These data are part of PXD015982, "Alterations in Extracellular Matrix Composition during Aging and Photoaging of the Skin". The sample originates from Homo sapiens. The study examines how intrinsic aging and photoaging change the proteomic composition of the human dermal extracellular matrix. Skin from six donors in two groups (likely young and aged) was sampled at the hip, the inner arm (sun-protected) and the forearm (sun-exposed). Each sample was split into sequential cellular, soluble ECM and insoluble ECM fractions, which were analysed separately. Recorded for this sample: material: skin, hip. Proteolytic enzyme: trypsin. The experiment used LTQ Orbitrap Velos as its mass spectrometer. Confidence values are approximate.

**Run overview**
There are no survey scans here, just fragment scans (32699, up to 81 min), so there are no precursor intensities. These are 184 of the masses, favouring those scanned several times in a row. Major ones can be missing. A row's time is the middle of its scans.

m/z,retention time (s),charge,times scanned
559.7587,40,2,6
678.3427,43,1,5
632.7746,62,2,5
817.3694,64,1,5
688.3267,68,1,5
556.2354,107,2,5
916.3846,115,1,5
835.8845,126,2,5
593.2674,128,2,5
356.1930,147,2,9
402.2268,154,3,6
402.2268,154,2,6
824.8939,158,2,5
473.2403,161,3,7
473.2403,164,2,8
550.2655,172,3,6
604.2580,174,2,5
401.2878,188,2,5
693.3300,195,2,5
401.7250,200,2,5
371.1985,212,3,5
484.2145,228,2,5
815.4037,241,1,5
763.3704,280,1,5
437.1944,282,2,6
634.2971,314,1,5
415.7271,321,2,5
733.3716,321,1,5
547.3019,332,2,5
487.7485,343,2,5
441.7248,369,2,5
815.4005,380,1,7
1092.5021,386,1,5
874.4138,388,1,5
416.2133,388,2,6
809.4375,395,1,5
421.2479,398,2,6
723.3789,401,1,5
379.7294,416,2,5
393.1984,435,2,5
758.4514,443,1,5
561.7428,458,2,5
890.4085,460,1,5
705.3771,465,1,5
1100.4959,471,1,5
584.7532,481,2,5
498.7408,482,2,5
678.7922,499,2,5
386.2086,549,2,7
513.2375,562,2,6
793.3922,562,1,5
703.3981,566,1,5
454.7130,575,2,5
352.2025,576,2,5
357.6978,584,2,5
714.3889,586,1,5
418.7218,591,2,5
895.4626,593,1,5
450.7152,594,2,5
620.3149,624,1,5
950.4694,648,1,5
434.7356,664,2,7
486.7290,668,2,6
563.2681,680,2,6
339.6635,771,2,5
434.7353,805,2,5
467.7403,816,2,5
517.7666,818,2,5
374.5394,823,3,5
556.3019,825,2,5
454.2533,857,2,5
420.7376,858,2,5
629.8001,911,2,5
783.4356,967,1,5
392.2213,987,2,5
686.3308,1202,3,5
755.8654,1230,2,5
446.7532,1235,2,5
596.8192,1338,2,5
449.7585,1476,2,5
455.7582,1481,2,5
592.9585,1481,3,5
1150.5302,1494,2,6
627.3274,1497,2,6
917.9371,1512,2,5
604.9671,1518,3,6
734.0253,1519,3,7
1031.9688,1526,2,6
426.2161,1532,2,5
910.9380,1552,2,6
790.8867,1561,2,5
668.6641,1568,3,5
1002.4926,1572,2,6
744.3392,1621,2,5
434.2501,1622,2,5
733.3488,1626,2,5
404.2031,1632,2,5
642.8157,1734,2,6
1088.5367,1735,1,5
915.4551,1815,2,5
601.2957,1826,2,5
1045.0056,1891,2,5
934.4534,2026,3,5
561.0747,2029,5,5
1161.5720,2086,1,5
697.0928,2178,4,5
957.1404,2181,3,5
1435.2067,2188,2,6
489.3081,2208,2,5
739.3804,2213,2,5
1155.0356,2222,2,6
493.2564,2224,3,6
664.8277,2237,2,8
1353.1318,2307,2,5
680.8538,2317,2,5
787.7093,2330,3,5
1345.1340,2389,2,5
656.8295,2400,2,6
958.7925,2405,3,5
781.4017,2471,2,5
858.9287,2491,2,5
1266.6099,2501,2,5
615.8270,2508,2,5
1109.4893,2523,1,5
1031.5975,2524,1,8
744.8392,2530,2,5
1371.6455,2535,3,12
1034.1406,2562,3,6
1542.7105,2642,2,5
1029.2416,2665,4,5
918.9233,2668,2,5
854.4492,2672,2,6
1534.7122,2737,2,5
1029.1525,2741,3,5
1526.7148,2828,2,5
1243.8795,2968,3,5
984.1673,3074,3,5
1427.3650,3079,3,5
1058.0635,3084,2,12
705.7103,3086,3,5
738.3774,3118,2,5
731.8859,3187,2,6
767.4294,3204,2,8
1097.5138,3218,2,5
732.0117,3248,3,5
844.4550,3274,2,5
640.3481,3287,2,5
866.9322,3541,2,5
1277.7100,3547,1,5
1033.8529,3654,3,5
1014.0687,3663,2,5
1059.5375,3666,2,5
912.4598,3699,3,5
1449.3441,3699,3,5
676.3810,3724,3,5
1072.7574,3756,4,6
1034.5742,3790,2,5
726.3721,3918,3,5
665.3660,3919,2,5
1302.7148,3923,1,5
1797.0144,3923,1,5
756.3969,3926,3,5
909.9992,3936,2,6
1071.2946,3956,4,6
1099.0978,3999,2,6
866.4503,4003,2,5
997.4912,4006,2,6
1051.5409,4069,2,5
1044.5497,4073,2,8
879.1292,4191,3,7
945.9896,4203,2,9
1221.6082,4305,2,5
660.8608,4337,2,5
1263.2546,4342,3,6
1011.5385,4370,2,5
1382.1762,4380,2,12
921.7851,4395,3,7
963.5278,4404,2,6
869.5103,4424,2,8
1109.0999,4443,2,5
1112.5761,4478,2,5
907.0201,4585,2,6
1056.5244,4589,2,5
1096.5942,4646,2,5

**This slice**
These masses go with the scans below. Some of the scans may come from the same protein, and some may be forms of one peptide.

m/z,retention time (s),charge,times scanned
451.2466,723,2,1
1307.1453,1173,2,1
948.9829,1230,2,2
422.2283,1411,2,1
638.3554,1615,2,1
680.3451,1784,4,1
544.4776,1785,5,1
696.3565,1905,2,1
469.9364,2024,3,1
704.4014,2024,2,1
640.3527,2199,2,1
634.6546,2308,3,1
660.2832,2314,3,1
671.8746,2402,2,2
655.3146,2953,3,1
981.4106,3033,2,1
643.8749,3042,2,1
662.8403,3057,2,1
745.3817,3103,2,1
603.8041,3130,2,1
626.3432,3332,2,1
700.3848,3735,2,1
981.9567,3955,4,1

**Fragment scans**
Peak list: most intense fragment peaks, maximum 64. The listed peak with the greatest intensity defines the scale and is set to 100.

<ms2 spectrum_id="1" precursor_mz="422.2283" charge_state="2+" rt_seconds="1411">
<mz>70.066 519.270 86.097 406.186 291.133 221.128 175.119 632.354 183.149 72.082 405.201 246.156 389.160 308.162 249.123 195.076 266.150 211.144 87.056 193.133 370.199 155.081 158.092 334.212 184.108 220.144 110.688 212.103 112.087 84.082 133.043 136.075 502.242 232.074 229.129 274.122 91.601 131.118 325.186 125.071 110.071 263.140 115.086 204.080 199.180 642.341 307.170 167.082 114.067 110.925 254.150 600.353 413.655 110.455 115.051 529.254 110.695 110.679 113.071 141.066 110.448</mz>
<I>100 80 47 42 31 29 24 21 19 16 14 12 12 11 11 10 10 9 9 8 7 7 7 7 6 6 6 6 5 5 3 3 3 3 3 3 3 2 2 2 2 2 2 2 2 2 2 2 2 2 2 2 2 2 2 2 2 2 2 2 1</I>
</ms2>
Best match: NPLIC[+57.0215]AR - 0.99
From: Fibulin-2 (FBLN2, P98095)
Assigned peaks: imm(P) 70.066 | imm(L/I) 86.097 | a1+ 87.056 | imm(R-NH3) 112.087 | imm(C(cam)) 133.043 | y1-NH3+ 158.092 | y1+ 175.119 | internal PL-CO 183.149 | a2+ 184.108 | b2-NH3+ 195.076 | internal C[+57.0215]A-CO 204.080 | internal PL 211.144 | b2+ 212.103 | y2-NH3+ 229.129 | internal C[+57.0215]A 232.074 | y2+ 246.156 | internal IC[+57.0215] 274.122 | b3-NH3+ 308.162 | b3+ 325.186 | y3-NH3+ 389.160 | y3+ 406.186 | y4-NH3+ 502.242 | y4+ 519.270 | y5+ 632.354

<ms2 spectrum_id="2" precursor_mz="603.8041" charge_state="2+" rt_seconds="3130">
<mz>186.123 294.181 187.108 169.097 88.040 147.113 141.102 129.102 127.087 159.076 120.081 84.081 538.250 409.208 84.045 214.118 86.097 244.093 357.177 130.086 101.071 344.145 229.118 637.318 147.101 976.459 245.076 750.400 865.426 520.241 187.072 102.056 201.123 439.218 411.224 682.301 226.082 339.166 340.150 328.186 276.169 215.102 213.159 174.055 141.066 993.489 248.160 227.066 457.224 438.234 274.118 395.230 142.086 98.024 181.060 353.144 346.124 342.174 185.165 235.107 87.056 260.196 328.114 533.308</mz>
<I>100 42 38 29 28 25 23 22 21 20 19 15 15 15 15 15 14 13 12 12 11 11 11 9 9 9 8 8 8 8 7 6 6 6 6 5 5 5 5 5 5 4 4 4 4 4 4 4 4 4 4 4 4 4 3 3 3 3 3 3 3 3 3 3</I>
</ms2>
Best match: NVQDLVEDFK - 0.99
From: Keratin, type II cytoskeletal 79 (KRT79, Q5XKE5) (or a close relative)
Assigned peaks: imm(E-H2O) 84.045 | imm(K-NH3) 84.081 | imm(L/I) 86.097 | a1+ 87.056 | imm(D) 88.040 | imm(Q) 101.071 | imm(E) 102.056 | imm(F) 120.081 | y1-H2O+ 129.102 | y1-NH3+ 130.086 | y1+ 147.113 | internal LV-CO 185.165 | a2+ 186.123 | internal DL-CO 201.123 | internal LV 213.159 | b2+ 214.118 | internal ED-H2O 227.066 | internal DL 229.118 | internal QD 244.093 | internal ED 245.076 | y2-H2O+ 276.169 | y2+ 294.181 | internal DLV 328.186 | b3+ 342.174 | internal VED 344.145 | internal QDL 357.177 | y3+ 409.208 | y4-H2O+ 520.241 | y4+ 538.250 | y5+ 637.318 | y6+ 750.400 | y7+ 865.426 | y8-NH3+ 976.459 | y8+ 993.489

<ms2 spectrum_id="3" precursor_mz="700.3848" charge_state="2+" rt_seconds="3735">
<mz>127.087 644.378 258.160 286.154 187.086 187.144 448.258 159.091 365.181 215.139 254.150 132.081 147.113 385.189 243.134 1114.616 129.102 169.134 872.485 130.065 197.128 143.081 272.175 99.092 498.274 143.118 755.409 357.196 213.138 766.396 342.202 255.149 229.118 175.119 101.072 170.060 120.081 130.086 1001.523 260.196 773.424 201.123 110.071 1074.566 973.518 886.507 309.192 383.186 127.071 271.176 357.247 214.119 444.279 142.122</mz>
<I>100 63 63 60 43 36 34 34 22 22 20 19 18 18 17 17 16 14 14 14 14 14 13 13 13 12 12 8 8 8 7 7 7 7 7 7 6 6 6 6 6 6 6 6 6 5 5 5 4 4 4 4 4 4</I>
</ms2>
Best match: VWLEVEPVGMLK - 0.99
From: Cell surface glycoprotein MUC18 (MCAM, P43121)
Assigned peaks: y1-H2O+ 129.102 | y1-NH3+ 130.086 | y1+ 147.113 | imm(W) 159.091 | internal PVG 254.150 | a2+ 258.160 | y2+ 260.196 | b2+ 286.154 | internal LEV 342.202 | internal PVGM 385.189 | y4+ 448.258 | internal PVGML 498.274 | y6+ 644.378 | y7-H2O+ 755.409 | y7+ 773.424 | y8+ 872.485 | y9+ 1001.523 | y10+ 1114.616

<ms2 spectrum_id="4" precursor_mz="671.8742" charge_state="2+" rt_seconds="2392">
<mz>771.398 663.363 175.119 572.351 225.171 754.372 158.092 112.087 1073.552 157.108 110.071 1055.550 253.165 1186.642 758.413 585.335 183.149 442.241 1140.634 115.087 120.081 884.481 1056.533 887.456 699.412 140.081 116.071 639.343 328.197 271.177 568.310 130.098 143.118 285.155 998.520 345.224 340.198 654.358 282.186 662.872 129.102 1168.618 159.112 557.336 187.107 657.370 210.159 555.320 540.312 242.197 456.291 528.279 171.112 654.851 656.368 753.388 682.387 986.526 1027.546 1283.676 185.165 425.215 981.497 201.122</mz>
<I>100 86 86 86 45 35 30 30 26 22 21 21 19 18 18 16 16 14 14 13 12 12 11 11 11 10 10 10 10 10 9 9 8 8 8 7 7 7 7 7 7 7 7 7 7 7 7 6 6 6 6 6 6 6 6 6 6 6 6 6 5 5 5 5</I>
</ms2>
Best match: RLSVEADINGLR - 0.99
From: Keratin, type I cytoskeletal 17 (KRT17, Q04695) (or a close relative)
Assigned peaks: imm(R-NH3) 112.087 | internal GL-CO 143.118 | y1-H2O+ 157.108 | y1-NH3+ 158.092 | internal SV-CO 159.112 | internal GL 171.112 | y1+ 175.119 | internal SV 187.107 | internal LS 201.122 | a2+ 242.197 | b2-NH3+ 253.165 | y2-NH3+ 271.177 | internal ING 285.155 | y3-NH3+ 328.197 | b3-NH3+ 340.198 | y3+ 345.224 | y4-NH3+ 442.241 | b4+ 456.291 | b10++ 528.279 | y5-NH3+ 555.320 | a5+ 557.336 | b5-NH3+ 568.310 | y5+ 572.351 | b5+ 585.335 | b6-NH3+ 639.343 | b6+ 656.368 | parent-H2O++ 662.872 | parent-NH3++ 663.363 | b7-H2O+ 753.388 | b7-NH3+ 754.372 | y7+ 758.413 | b7+ 771.398 | b8+ 884.481 | y8+ 887.456 | b9-NH3+ 981.497 | y9+ 986.526 | b9+ 998.520 | a10+ 1027.546 | b10+ 1055.550 | y10-NH3+ 1056.533 | y10+ 1073.552 | a11+ 1140.634 | b11+ 1168.618 | y11+ 1186.642

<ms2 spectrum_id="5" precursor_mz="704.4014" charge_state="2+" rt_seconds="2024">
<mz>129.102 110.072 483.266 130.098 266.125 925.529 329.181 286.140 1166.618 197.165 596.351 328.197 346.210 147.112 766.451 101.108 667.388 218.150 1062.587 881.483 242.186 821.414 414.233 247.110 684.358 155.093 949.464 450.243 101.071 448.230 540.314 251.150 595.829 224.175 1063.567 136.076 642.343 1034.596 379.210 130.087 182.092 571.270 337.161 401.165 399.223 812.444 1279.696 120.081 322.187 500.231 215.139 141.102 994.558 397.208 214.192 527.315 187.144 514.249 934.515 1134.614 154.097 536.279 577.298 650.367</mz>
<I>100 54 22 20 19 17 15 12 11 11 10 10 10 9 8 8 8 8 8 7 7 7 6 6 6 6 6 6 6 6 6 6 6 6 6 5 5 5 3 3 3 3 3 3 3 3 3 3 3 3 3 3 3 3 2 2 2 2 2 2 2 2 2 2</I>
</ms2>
Best match: KLGDLDVALHQAK - 0.99
From: Keratin, type II cytoskeletal 79 (KRT79, Q5XKE5) (or a close relative)
Assigned peaks: imm(Q) 101.071 | a1+ 101.108 | imm(H) 110.072 | y1-H2O+ 129.102 | y1-NH3+ 130.087 | y1+ 147.112 | a2+ 214.192 | y2+ 218.150 | b2-H2O+ 224.175 | b2+ 242.186 | internal LH 251.150 | internal HQ 266.125 | internal LGD 286.140 | internal ALH 322.187 | y3-H2O+ 328.197 | y3-NH3+ 329.181 | internal HQA 337.161 | y3+ 346.210 | internal LHQ 379.210 | b4-NH3+ 397.208 | internal LGDL 399.223 | internal GDLD 401.165 | b4+ 414.233 | internal ALHQ 450.243 | y4+ 483.266 | b5+ 527.315 | b11++ 595.829 | y5+ 596.351 | b6+ 642.343 | y6-NH3+ 650.367 | y6+ 667.388 | y7+ 766.451 | b8+ 812.444 | y8+ 881.483 | b9+ 925.529 | y9+ 994.558 | a10+ 1034.596 | b10+ 1062.587 | y11+ 1166.618 | y12+ 1279.696

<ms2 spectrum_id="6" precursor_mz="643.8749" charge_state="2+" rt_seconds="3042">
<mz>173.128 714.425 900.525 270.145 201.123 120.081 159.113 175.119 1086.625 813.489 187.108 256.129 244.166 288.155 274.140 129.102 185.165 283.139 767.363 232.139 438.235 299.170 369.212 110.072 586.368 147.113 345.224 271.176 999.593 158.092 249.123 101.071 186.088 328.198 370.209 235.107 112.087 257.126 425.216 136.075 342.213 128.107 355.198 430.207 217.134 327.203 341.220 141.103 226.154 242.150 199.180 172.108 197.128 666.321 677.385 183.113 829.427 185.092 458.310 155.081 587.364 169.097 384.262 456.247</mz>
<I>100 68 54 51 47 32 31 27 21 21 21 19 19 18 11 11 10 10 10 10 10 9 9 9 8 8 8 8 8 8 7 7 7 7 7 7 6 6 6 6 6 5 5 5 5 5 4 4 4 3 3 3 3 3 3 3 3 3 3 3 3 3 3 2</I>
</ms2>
Best match: SISVSVAGGALLGR - 0.99
From: Keratin, type II cytoskeletal 79 (KRT79, Q5XKE5) (or a close relative)
Assigned peaks: imm(R-NH3) 112.087 | y1-NH3+ 158.092 | internal SV-CO 159.113 | internal SV-H2O 169.097 | a2+ 173.128 | y1+ 175.119 | b2-H2O+ 183.113 | internal AGG 186.088 | internal SV 187.108 | b2+ 201.123 | y2+ 232.139 | internal GAL 242.150 | internal SVS-H2O 256.129 | internal AGGA 257.126 | b3-H2O+ 270.145 | internal SVS 274.140 | b3+ 288.155 | internal GGAL 299.170 | y3-NH3+ 328.198 | y3+ 345.224 | b4-H2O+ 369.212 | b5-H2O+ 456.247 | y4+ 458.310 | y6+ 586.368 | y8+ 714.425 | y9+ 813.489 | y10+ 900.525 | y11+ 999.593 | y12+ 1086.625

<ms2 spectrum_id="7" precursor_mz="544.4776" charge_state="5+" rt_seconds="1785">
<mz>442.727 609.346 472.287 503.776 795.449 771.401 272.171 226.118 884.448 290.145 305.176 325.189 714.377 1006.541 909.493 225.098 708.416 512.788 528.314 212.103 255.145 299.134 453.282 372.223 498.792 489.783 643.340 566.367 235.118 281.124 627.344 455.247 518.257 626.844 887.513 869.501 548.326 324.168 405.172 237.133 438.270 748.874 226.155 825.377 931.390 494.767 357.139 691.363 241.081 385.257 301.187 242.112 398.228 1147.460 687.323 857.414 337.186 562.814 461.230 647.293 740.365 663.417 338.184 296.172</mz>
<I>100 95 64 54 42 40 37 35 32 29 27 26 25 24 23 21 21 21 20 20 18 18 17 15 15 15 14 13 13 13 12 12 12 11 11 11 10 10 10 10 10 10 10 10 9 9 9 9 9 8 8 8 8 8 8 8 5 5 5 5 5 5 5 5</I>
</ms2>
Best match: KPQVLPHSHVEEDTDPNSVHSIPR - 0.99
From: Fibulin-2 (FBLN2, P98095)
Assigned peaks: internal PN 212.103 | internal HS 225.098 | internal PQ 226.118 | b2+ 226.155 | internal PH 235.118 | internal HV 237.133 | y2-NH3+ 255.145 | y2+ 272.171 | internal PNS-H2O 281.124 | y5-H2O++ 296.172 | internal PNS 299.134 | y5++ 305.176 | internal SHV 324.168 | internal PQV 325.189 | b3-NH3+ 337.186 | internal HSI 338.184 | y3+ 385.257 | y7++ 398.228 | internal PQVL 438.270 | b4+ 453.282 | y8++ 455.247 | y4+ 472.287 | y9-H2O++ 494.767 | y9++ 503.776 | b9++ 512.788 | b5+ 566.367 | y5+ 609.346 | b11++ 626.844 | b11++ M+1 627.344 | b6+ 663.417 | internal PHSHVE 687.323 | b12++ 691.363 | y6+ 708.416 | b13-NH3++ 740.365 | b13++ 748.874 | y7+ 795.449 | b8-H2O+ 869.501 | b8+ 887.513 | y8+ 909.493 | y9+ 1006.541

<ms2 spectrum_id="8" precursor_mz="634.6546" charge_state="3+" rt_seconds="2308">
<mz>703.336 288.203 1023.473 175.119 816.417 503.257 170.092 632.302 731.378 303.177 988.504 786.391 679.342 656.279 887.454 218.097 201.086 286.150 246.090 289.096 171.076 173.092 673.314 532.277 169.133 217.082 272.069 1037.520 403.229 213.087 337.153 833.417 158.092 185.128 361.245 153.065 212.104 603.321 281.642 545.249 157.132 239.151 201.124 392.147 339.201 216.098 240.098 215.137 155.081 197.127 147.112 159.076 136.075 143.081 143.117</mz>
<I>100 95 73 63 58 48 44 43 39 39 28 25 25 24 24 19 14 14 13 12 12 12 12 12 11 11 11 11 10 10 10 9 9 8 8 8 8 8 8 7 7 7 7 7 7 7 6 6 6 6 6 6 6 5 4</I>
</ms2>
Best match: KQC[+57.0215]QQLQTAIAEAEQR - 0.99
From: Keratin, type II cytoskeletal 79 (KRT79, Q5XKE5) (or a close relative)
Assigned peaks: internal TA-H2O 155.081 | internal AI-CO 157.132 | y1-NH3+ 158.092 | internal TA 173.092 | y1+ 175.119 | internal AI 185.128 | internal AE 201.086 | b2-H2O+ 239.151 | y2-NH3+ 286.150 | internal QC[+57.0215] 289.096 | y2+ 303.177 | y4+ 503.257 | b4+ 545.249 | y5+ 632.302 | b5-NH3+ 656.279 | b5+ 673.314 | y6+ 703.336 | b6+ 786.391 | y7+ 816.417 | y8+ 887.454 | y9+ 988.504

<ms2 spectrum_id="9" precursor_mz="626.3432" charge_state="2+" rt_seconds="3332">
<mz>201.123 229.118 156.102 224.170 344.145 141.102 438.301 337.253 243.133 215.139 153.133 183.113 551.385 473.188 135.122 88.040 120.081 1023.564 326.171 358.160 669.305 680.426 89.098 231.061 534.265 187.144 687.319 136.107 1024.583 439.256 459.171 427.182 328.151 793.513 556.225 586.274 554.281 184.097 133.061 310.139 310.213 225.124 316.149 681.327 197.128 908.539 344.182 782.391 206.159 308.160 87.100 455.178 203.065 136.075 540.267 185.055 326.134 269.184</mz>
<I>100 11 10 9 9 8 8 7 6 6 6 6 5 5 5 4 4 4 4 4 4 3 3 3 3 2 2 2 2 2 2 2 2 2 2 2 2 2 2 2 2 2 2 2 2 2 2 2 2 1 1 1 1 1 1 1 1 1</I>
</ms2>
Best match: DIDDLELTLAK[+6.0201] - 0.99
From: Myosin-6 (MYH6, P13533) (or a close relative)
Assigned peaks: a1+ 88.040 | y1-H2O+ 135.122 | y1-NH3+ 136.107 | y1+ 153.133 | internal LT-CO 187.144 | internal LT-H2O 197.128 | a2+ 201.123 | internal DD-CO 203.065 | y2-H2O+ 206.159 | internal LT 215.139 | y2+ 224.170 | internal LE-H2O 225.124 | b2+ 229.118 | internal DD 231.061 | internal LE 243.133 | a3+ 316.149 | b3-H2O+ 326.134 | internal ELT-H2O 326.171 | y3+ 337.253 | b3+ 344.145 | internal ELT 344.182 | internal DLE 358.160 | y4+ 438.301 | b4+ 459.171 | internal DDLE 473.188 | y5+ 551.385 | y6+ 680.426 | y7+ 793.513 | y8+ 908.539 | y9+ 1023.564

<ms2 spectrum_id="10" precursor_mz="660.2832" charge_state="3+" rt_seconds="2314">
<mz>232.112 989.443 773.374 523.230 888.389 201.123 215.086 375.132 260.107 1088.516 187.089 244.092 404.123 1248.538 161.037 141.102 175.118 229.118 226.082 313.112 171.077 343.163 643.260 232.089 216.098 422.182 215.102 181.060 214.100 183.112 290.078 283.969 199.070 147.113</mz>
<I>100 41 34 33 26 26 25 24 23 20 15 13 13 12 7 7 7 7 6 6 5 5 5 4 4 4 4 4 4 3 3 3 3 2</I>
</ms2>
Best match: C[+57.0215]VDINEC[+57.0215]VTDLHTC[+57.0215]SR - 0.99
From: a variant or close relative of Fibulin-2 (FBLN2, P98095)
Assigned peaks: y1+ 175.118 | internal VT-H2O 183.112 | internal VT 201.123 | internal VD 215.102 | internal NE-CO 216.098 | internal NE-H2O 226.082 | internal DI 229.118 | a2+ 232.112 | internal NE 244.092 | b2+ 260.107 | internal EC[+57.0215] 290.078 | internal DIN 343.163 | b3+ 375.132 | internal NEC[+57.0215] 404.123 | y3+ 422.182 | y4+ 523.230 | y5-NH3+ 643.260 | y6+ 773.374 | y7+ 888.389 | y8+ 989.443 | y9+ 1088.516 | y10+ 1248.538

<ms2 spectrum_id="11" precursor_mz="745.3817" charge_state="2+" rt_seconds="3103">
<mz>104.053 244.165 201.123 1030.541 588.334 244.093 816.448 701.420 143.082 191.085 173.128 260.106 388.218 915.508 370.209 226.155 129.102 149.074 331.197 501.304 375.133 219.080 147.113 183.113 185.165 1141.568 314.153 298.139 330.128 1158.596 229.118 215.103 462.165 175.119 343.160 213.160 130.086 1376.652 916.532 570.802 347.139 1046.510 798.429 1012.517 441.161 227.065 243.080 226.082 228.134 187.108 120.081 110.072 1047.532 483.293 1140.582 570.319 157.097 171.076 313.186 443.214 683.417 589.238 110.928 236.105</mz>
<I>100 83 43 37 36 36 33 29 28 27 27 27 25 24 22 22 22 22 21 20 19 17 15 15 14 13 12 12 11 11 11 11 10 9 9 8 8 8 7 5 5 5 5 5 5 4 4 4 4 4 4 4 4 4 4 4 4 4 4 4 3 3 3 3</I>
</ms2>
Best match: ISMQDVDLSLGSPK - 0.99
From: Neuroblast differentiation-associated protein AHNAK (AHNAK, Q09666)
Assigned peaks: imm(M) 104.053 | y1-H2O+ 129.102 | y1-NH3+ 130.086 | y1+ 147.113 | a2+ 173.128 | b2-H2O+ 183.113 | internal DV-CO 187.108 | internal SM-CO 191.085 | b2+ 201.123 | internal DV 215.103 | internal SM 219.080 | y2-H2O+ 226.155 | internal DL 229.118 | internal QD 244.093 | y2+ 244.165 | internal MQ 260.106 | y3-H2O+ 313.186 | b3-H2O+ 314.153 | internal DVD 330.128 | y3+ 331.197 | internal QDV 343.160 | internal SMQ 347.139 | y4-H2O+ 370.209 | internal MQD 375.133 | y4+ 388.218 | internal DVDL 443.214 | internal SMQD 462.165 | y5-H2O+ 483.293 | y5+ 501.304 | y6-H2O+ 570.319 | y11-H2O++ 570.802 | y6+ 588.334 | y7+ 701.420 | y8-H2O+ 798.429 | y8+ 816.448 | y9+ 915.508 | y10+ 1030.541 | y11-H2O+ 1140.582 | y11+ 1158.596

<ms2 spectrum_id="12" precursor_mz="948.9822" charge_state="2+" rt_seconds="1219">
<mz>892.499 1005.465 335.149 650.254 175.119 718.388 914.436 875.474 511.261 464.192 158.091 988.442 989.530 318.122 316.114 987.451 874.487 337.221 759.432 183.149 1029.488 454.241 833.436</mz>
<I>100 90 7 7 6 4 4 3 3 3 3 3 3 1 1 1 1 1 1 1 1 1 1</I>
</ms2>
Best match: not identified

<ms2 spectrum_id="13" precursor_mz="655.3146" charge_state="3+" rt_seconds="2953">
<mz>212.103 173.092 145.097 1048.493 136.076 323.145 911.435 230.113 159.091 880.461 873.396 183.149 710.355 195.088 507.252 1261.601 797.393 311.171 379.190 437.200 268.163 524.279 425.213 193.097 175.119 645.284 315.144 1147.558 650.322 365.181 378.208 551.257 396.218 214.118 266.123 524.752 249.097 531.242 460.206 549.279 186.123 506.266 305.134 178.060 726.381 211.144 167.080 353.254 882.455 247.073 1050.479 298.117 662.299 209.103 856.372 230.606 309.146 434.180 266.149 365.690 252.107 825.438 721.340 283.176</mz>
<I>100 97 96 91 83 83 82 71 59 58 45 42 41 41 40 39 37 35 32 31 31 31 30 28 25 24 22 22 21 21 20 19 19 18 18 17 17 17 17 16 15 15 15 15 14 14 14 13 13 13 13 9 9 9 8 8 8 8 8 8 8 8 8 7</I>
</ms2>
Best match: TAGYPNVNVHNFTTSWR - 0.90
From: Spectrin beta chain, non-erythrocytic 2 (SPTBN2, O15020)
Assigned peaks: imm(Y) 136.076 | a2+ 145.097 | imm(W) 159.091 | b2+ 173.092 | y1+ 175.119 | internal NV-CO 186.123 | b3-H2O+ 212.103 | internal NV 214.118 | b3+ 230.113 | internal HN 252.107 | internal PNV 311.171 | internal PNVN 425.213 | internal FTTS 437.200 | internal PNVNV 524.279 | y8++ 524.752 | y4+ 549.279 | y5+ 650.322 | y6+ 797.393 | y7+ 911.435 | y8+ 1048.493 | y9+ 1147.558 | y10+ 1261.601

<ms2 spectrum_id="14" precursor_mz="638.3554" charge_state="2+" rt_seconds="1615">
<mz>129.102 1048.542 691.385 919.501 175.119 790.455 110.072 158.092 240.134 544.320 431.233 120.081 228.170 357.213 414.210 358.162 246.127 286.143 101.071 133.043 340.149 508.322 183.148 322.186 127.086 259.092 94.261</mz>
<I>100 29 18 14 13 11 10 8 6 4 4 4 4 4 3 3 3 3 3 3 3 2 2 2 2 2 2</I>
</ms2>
Best match: VKEEVFIQQR - 0.99
From: von Willebrand factor (VWF, P04275)
Assigned peaks: imm(Q) 101.071 | imm(F) 120.081 | y1-NH3+ 158.092 | y1+ 175.119 | b2+ 228.170 | internal EE 259.092 | internal EEV-H2O 340.149 | b3+ 357.213 | internal EEV 358.162 | y3-NH3+ 414.210 | y3+ 431.233 | y4+ 544.320 | y5+ 691.385 | y6+ 790.455 | y7+ 919.501 | y8+ 1048.542

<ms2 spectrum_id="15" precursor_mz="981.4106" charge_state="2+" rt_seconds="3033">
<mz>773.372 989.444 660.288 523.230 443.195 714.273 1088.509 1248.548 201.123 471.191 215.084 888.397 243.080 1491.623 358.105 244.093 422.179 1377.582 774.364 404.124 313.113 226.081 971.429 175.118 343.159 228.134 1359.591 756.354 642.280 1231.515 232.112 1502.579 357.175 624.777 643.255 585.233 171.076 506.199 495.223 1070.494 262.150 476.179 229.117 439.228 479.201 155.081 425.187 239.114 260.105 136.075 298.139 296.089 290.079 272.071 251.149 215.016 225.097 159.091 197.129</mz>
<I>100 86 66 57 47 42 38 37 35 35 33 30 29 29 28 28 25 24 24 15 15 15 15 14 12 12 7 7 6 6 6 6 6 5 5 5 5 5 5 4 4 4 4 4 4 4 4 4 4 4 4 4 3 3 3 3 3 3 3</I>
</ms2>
Compared with scan 10, the neutral mass is about 17.02 Da lighter. Shared peaks include that scan's y1+, y3+, y4+, y6+, y7+, y8+, y9+ and y10+. Moved by the same mass: that scan's b2+ to 243.080, b3+ to 358.105.
Best match: C[+39.9949]VDINEC[+57.0215]VTDLHTC[+57.0215]SR - 0.75; alternatively anything else - 0.25
From: a variant or close relative of Fibulin-2 (FBLN2, P98095), if the peptide is right
Assigned peaks: y1+ 175.118 | internal VT 201.123 | a2+ 215.084 | internal NE-H2O 226.081 | internal IN 228.134 | internal DI 229.117 | internal C[+57.0215]V-CO 232.112 | internal HT 239.114 | b2+ 243.080 | internal NE 244.093 | internal LH 251.149 | internal C[+57.0215]V 260.105 | y2+ 262.150 | internal EC[+57.0215]-H2O 272.071 | internal EC[+57.0215] 290.079 | internal DIN 343.159 | internal INE 357.175 | b3+ 358.105 | internal NEC[+57.0215] 404.124 | y3+ 422.179 | a4+ 443.195 | b4+ 471.191 | internal C[+57.0215]VTD 476.179 | y8++ 495.223 | y4-NH3+ 506.199 | y4+ 523.230 | b5+ 585.233 | y10++ 624.777 | y5-H2O+ 642.280 | y5-NH3+ 643.255 | y5+ 660.288 | b6+ 714.273 | y6-NH3+ 756.354 | y6+ 773.372 | y7+ 888.397 | y8-H2O+ 971.429 | y8+ 989.444 | y9-H2O+ 1070.494 | y9+ 1088.509 | y10-NH3+ 1231.515 | y10+ 1248.548 | y11-H2O+ 1359.591 | y11+ 1377.582 | y12+ 1491.623

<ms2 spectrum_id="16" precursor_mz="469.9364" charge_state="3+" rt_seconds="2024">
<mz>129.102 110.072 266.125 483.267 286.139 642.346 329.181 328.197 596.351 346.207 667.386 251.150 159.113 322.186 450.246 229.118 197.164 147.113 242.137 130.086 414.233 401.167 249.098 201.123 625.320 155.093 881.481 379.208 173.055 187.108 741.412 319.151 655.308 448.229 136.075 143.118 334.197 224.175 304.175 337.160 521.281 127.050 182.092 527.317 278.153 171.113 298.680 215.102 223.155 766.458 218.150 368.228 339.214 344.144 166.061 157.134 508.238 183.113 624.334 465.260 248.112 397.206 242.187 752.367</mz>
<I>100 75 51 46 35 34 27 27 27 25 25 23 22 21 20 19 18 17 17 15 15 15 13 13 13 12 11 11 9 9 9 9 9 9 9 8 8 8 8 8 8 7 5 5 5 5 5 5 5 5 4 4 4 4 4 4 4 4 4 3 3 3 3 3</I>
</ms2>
Same neutral mass as scan 5, in a different charge state and at about the same time. Shared peaks include that scan's y1+, y2+, y3+, y4+, y5+, y6+, y7+ and y8+.
Best match: KLGDLDVALHQAK - 0.99
From: Keratin, type II cytoskeletal 79 (KRT79, Q5XKE5) (or a close relative)
Assigned peaks: imm(H) 110.072 | y1-H2O+ 129.102 | y1-NH3+ 130.086 | internal LG-CO 143.118 | y1+ 147.113 | internal LG 171.113 | internal GD 173.055 | internal DV-CO 187.108 | y2-NH3+ 201.123 | internal DV 215.102 | y2+ 218.150 | internal LH-CO 223.155 | b2-H2O+ 224.175 | internal DL 229.118 | y4++ 242.137 | b2+ 242.187 | internal LH 251.150 | internal HQ 266.125 | internal LGD 286.139 | y5++ 298.680 | internal ALH 322.186 | y3-H2O+ 328.197 | y3-NH3+ 329.181 | y6++ 334.197 | internal HQA 337.160 | internal DLD 344.144 | y3+ 346.207 | internal LHQ 379.208 | b4-NH3+ 397.206 | internal GDLD 401.167 | b4+ 414.233 | internal ALHQ 450.246 | y4-H2O+ 465.260 | y4+ 483.267 | b5+ 527.317 | y5+ 596.351 | b6-H2O+ 624.334 | b6-NH3+ 625.320 | b6+ 642.346 | y6+ 667.386 | b7+ 741.412 | y7+ 766.458 | y8+ 881.481

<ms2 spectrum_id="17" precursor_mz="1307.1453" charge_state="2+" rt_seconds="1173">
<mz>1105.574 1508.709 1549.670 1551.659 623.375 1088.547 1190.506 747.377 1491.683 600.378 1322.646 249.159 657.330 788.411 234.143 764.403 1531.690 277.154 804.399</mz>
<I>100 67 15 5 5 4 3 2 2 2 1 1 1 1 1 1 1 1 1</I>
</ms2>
Best match: no reliable match

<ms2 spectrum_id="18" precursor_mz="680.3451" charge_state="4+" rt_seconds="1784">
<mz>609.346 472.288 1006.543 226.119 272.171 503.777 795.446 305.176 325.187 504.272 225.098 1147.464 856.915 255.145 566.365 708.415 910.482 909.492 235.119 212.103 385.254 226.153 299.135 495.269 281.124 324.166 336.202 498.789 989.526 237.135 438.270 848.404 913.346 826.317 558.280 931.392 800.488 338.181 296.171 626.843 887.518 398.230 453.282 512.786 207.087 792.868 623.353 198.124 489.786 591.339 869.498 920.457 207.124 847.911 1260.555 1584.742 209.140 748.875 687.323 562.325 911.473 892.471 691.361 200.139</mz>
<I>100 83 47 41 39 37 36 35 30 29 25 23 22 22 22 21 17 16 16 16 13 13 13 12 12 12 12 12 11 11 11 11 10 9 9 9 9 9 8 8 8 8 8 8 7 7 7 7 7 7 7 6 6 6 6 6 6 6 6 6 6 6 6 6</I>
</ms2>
The same neutral mass as scan 7, at another charge and at about the same time. The peaks in common include scan 7's y5+, y5++, y6+, y7+, y7++, y8+, y9+ and y9++.
Best match: KPQVLPHSHVEEDTDPNSVHSIPR - 0.99
From: Fibulin-2 (FBLN2, P98095)
Assigned peaks: internal PQ-CO 198.124 | internal HS-H2O 207.087 | internal PH-CO 207.124 | internal HV-CO 209.140 | internal PN 212.103 | internal HS 225.098 | internal PQ 226.119 | b2+ 226.153 | internal PH 235.119 | internal HV 237.135 | y2-NH3+ 255.145 | y2+ 272.171 | internal PNS-H2O 281.124 | y5-H2O++ 296.171 | internal PNS 299.135 | y5++ 305.176 | internal SHV 324.166 | internal PQV 325.187 | b3-H2O+ 336.202 | internal HSI 338.181 | y3+ 385.254 | y7++ 398.230 | internal PQVL 438.270 | b4+ 453.282 | y4+ 472.288 | y9-NH3++ 495.269 | y9++ 503.777 | b9-NH3++ 504.272 | b9++ 512.786 | internal PHSHV 558.280 | b10++ 562.325 | b5+ 566.365 | y5-H2O+ 591.339 | y5+ 609.346 | b11++ 626.843 | internal PHSHVE 687.323 | b12++ 691.361 | y6+ 708.415 | b13++ 748.875 | y7+ 795.446 | b7+ 800.488 | y15++ 847.911 | b15-NH3++ 848.404 | b15++ 856.915 | b8-H2O+ 869.498 | b8+ 887.518 | y8-NH3+ 892.471 | y8+ 909.492 | y9-NH3+ 989.526 | y9+ 1006.543

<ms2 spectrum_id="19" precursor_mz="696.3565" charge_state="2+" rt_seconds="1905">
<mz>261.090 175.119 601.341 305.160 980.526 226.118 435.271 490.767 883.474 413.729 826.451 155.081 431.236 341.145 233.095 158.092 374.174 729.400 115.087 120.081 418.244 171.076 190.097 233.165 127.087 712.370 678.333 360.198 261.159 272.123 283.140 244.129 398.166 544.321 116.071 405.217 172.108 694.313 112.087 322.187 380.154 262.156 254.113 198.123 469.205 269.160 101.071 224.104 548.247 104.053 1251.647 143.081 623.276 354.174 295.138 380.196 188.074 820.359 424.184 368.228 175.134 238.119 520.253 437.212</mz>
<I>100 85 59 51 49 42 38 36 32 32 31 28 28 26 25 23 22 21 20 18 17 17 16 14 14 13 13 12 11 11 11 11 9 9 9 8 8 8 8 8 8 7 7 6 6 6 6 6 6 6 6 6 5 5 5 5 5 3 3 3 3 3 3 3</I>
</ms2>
Best match: GAEGPPGPQGLAGQR - 0.99
From: Collagen alpha-1(II) chain (COL2A1, P02458)
Assigned peaks: a2+ 101.071 | imm(R-NH3) 112.087 | internal GP-CO 127.087 | internal GP 155.081 | y1-NH3+ 158.092 | y1+ 175.119 | internal PQ-CO 198.123 | internal PQ 226.118 | internal GPQ 283.140 | y3+ 360.198 | y8-NH3++ 405.217 | y8++ 413.729 | y4+ 431.236 | internal PGPQG 437.212 | y10++ 490.767 | y5+ 544.321 | b7-H2O+ 548.247 | y6+ 601.341 | y7-NH3+ 712.370 | y7+ 729.400 | y8+ 826.451 | y9+ 883.474 | y10+ 980.526

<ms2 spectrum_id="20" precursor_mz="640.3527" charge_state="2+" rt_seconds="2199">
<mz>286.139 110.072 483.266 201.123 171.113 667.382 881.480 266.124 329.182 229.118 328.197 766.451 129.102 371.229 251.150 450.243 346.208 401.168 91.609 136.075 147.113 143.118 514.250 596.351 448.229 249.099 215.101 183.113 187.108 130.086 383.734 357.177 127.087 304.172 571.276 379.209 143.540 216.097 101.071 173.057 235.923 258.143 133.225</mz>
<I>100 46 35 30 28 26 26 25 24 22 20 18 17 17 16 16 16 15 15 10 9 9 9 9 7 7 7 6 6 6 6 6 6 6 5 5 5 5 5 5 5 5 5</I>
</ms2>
Relative to scan 16, the neutral mass is about 128.10 Da lighter. The peaks in common include scan 16's y1+, y3+, y4+, y5+, y6+, y7+ and y8+. Shifted by that mass: scan 16's b4+ to 286.139 (b3+ here), b6+ to 514.250 (b5+ here).
Best match: LGDLDVALHQAK - 0.99
From: Keratin, type II cytoskeletal 79 (KRT79, Q5XKE5) (or a close relative)
Assigned peaks: imm(Q) 101.071 | imm(H) 110.072 | y1-H2O+ 129.102 | y1-NH3+ 130.086 | a2+ 143.118 | y1+ 147.113 | b2+ 171.113 | internal GD 173.057 | internal DV-CO 187.108 | y2-NH3+ 201.123 | internal DV 215.101 | internal DL 229.118 | internal LH 251.150 | a3+ 258.143 | internal HQ 266.124 | b3+ 286.139 | y3-H2O+ 328.197 | y3-NH3+ 329.182 | y3+ 346.208 | internal LHQ 379.209 | y7++ 383.734 | internal GDLD 401.168 | internal ALHQ 450.243 | y4+ 483.266 | b5+ 514.250 | y5+ 596.351 | y6+ 667.382 | y7+ 766.451 | y8+ 881.480

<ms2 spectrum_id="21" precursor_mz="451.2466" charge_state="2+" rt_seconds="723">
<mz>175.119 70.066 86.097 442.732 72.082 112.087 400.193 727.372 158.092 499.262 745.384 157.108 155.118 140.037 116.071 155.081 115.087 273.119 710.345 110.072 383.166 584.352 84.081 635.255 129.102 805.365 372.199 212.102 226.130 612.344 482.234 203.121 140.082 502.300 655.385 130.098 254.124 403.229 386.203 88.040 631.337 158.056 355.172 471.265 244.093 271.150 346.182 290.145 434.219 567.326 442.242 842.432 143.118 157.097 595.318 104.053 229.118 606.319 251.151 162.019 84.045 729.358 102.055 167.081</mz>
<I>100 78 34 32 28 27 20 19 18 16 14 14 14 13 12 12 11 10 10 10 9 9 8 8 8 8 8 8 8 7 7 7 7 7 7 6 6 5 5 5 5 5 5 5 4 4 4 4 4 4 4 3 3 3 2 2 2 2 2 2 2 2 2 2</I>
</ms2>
Best match: RNEVLDR - 0.99
From: Spectrin alpha chain, non-erythrocytic 1 (SPTAN1, Q13813)
Assigned peaks: imm(V) 72.082 | imm(E-H2O) 84.045 | imm(L/I) 86.097 | imm(D) 88.040 | imm(E) 102.055 | imm(R-NH3) 112.087 | y1-H2O+ 157.108 | y1-NH3+ 158.092 | y1+ 175.119 | internal EV 229.118 | internal NE 244.093 | b2-NH3+ 254.124 | b2+ 271.150 | y2-NH3+ 273.119 | y2+ 290.145 | a3+ 372.199 | b3-NH3+ 383.166 | y3-NH3+ 386.203 | b3+ 400.193 | y3+ 403.229 | parent-H2O++ 442.242 | parent-NH3++ 442.732 | a4+ 471.265 | b4-NH3+ 482.234 | b4+ 499.262 | y4+ 502.300 | a5+ 584.352 | b5-NH3+ 595.318 | b5+ 612.344 | y5+ 631.337 | b6-NH3+ 710.345 | b6+ 727.372 | y6+ 745.384

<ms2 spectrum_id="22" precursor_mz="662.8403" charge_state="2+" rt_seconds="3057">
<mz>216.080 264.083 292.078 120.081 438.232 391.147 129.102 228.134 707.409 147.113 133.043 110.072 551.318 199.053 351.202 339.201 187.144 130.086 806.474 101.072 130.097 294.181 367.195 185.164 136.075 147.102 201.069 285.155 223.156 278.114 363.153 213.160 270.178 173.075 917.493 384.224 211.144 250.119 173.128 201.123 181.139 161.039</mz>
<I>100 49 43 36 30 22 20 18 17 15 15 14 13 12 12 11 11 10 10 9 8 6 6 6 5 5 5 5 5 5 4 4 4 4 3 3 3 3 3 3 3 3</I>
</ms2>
Best match: C[+57.0215]MVQVGVISGFK - 0.99
From: von Willebrand factor (VWF, P04275)
Assigned peaks: imm(Q) 101.072 | imm(F) 120.081 | y1-H2O+ 129.102 | y1-NH3+ 130.086 | a1+ 133.043 | y1+ 147.113 | internal IS-CO 173.128 | internal VI-CO 185.164 | internal IS 201.123 | internal VI 213.160 | internal VQ 228.134 | a2+ 264.083 | internal QVG 285.155 | b2+ 292.078 | y2+ 294.181 | y3+ 351.202 | a3+ 363.153 | internal VQVG 384.224 | b3+ 391.147 | y4+ 438.232 | y5+ 551.318 | y7+ 707.409 | y8+ 806.474

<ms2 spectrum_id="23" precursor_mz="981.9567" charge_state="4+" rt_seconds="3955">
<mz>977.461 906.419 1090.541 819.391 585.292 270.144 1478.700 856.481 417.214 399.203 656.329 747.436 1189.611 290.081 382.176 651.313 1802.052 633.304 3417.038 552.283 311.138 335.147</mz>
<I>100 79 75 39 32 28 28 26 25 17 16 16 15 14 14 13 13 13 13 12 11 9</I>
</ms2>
Best match: VLAPATFYAIC[+57.0215]QQDSC[+57.0215]HQEQVC[+57.0215]EVIASYAHLC[+57.0215]R - 0.90
From: von Willebrand factor (VWF, P04275)
Assigned peaks: internal PAT 270.144 | internal C[+57.0215]E 290.081 | internal FY 311.138 | y2+ 335.147 | internal FYA 382.176 | internal PATF 417.214 | y4+ 585.292 | y11-NH3++ 651.313 | y5+ 656.329 | y6+ 819.391 | y7+ 906.419 | y8+ 977.461 | y9+ 1090.541 | y10+ 1189.611

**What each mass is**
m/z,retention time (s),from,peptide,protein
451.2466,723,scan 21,RNEVLDR,SPTAN1
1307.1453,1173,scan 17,not assigned,-
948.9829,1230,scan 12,not assigned,-
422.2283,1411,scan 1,NPLIC[+57.0215]AR,FBLN2
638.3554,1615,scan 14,VKEEVFIQQR,VWF
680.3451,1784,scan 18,KPQVLPHSHVEEDTDPNSVHSIPR,FBLN2
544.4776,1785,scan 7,KPQVLPHSHVEEDTDPNSVHSIPR,FBLN2
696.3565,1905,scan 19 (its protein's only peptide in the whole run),GAEGPPGPQGLAGQR,COL2A1 (rests on one peptide)
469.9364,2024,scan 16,KLGDLDVALHQAK,KRT79 (or a close relative)
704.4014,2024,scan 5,KLGDLDVALHQAK,KRT79 (or a close relative)
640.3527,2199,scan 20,LGDLDVALHQAK,KRT79 (or a close relative)
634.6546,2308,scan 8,KQC[+57.0215]QQLQTAIAEAEQR,KRT79 (or a close relative)
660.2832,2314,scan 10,C[+57.0215]VDINEC[+57.0215]VTDLHTC[+57.0215]SR,a variant or close relative of FBLN2
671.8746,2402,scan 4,RLSVEADINGLR,KRT17 (or a close relative)
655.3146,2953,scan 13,TAGYPNVNVHNFTTSWR,SPTBN2
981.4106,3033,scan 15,C[+39.9949]VDINEC[+57.0215]VTDLHTC[+57.0215]SR (uncertain),"a variant or close relative of FBLN2, if the peptide is right"
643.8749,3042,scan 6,SISVSVAGGALLGR,KRT79 (or a close relative)
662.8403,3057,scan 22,C[+57.0215]MVQVGVISGFK,VWF
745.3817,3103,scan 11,ISMQDVDLSLGSPK,AHNAK
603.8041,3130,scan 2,NVQDLVEDFK,KRT79 (or a close relative)
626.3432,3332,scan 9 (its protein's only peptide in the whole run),DIDDLELTLAK[+6.0201],MYH6 (or a close relative) (rests on one peptide)
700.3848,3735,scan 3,VWLEVEPVGMLK,MCAM
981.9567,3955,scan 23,VLAPATFYAIC[+57.0215]QQDSC[+57.0215]HQEQVC[+57.0215]EVIASYAHLC[+57.0215]R,VWF

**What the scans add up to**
- Scans 1, 7, 10 and 18: 3 peptides of Fibulin-2 (FBLN2, P98095) or of its close relatives. Scan 15 may belong here too.
- Scans 2, 5, 6, 8, 16 and 20: 5 peptides of Keratin, type II cytoskeletal 79 (KRT79, Q5XKE5). These scans cover residues 70-83, 222-231, 381-396 and 407-419 of its 535 residues.
- Scans 14, 22 and 23: 3 peptides of von Willebrand factor (VWF, P04275). These scans cover residues 2153-2185, 2536-2545 and 2605-2616 of its 2813 residues.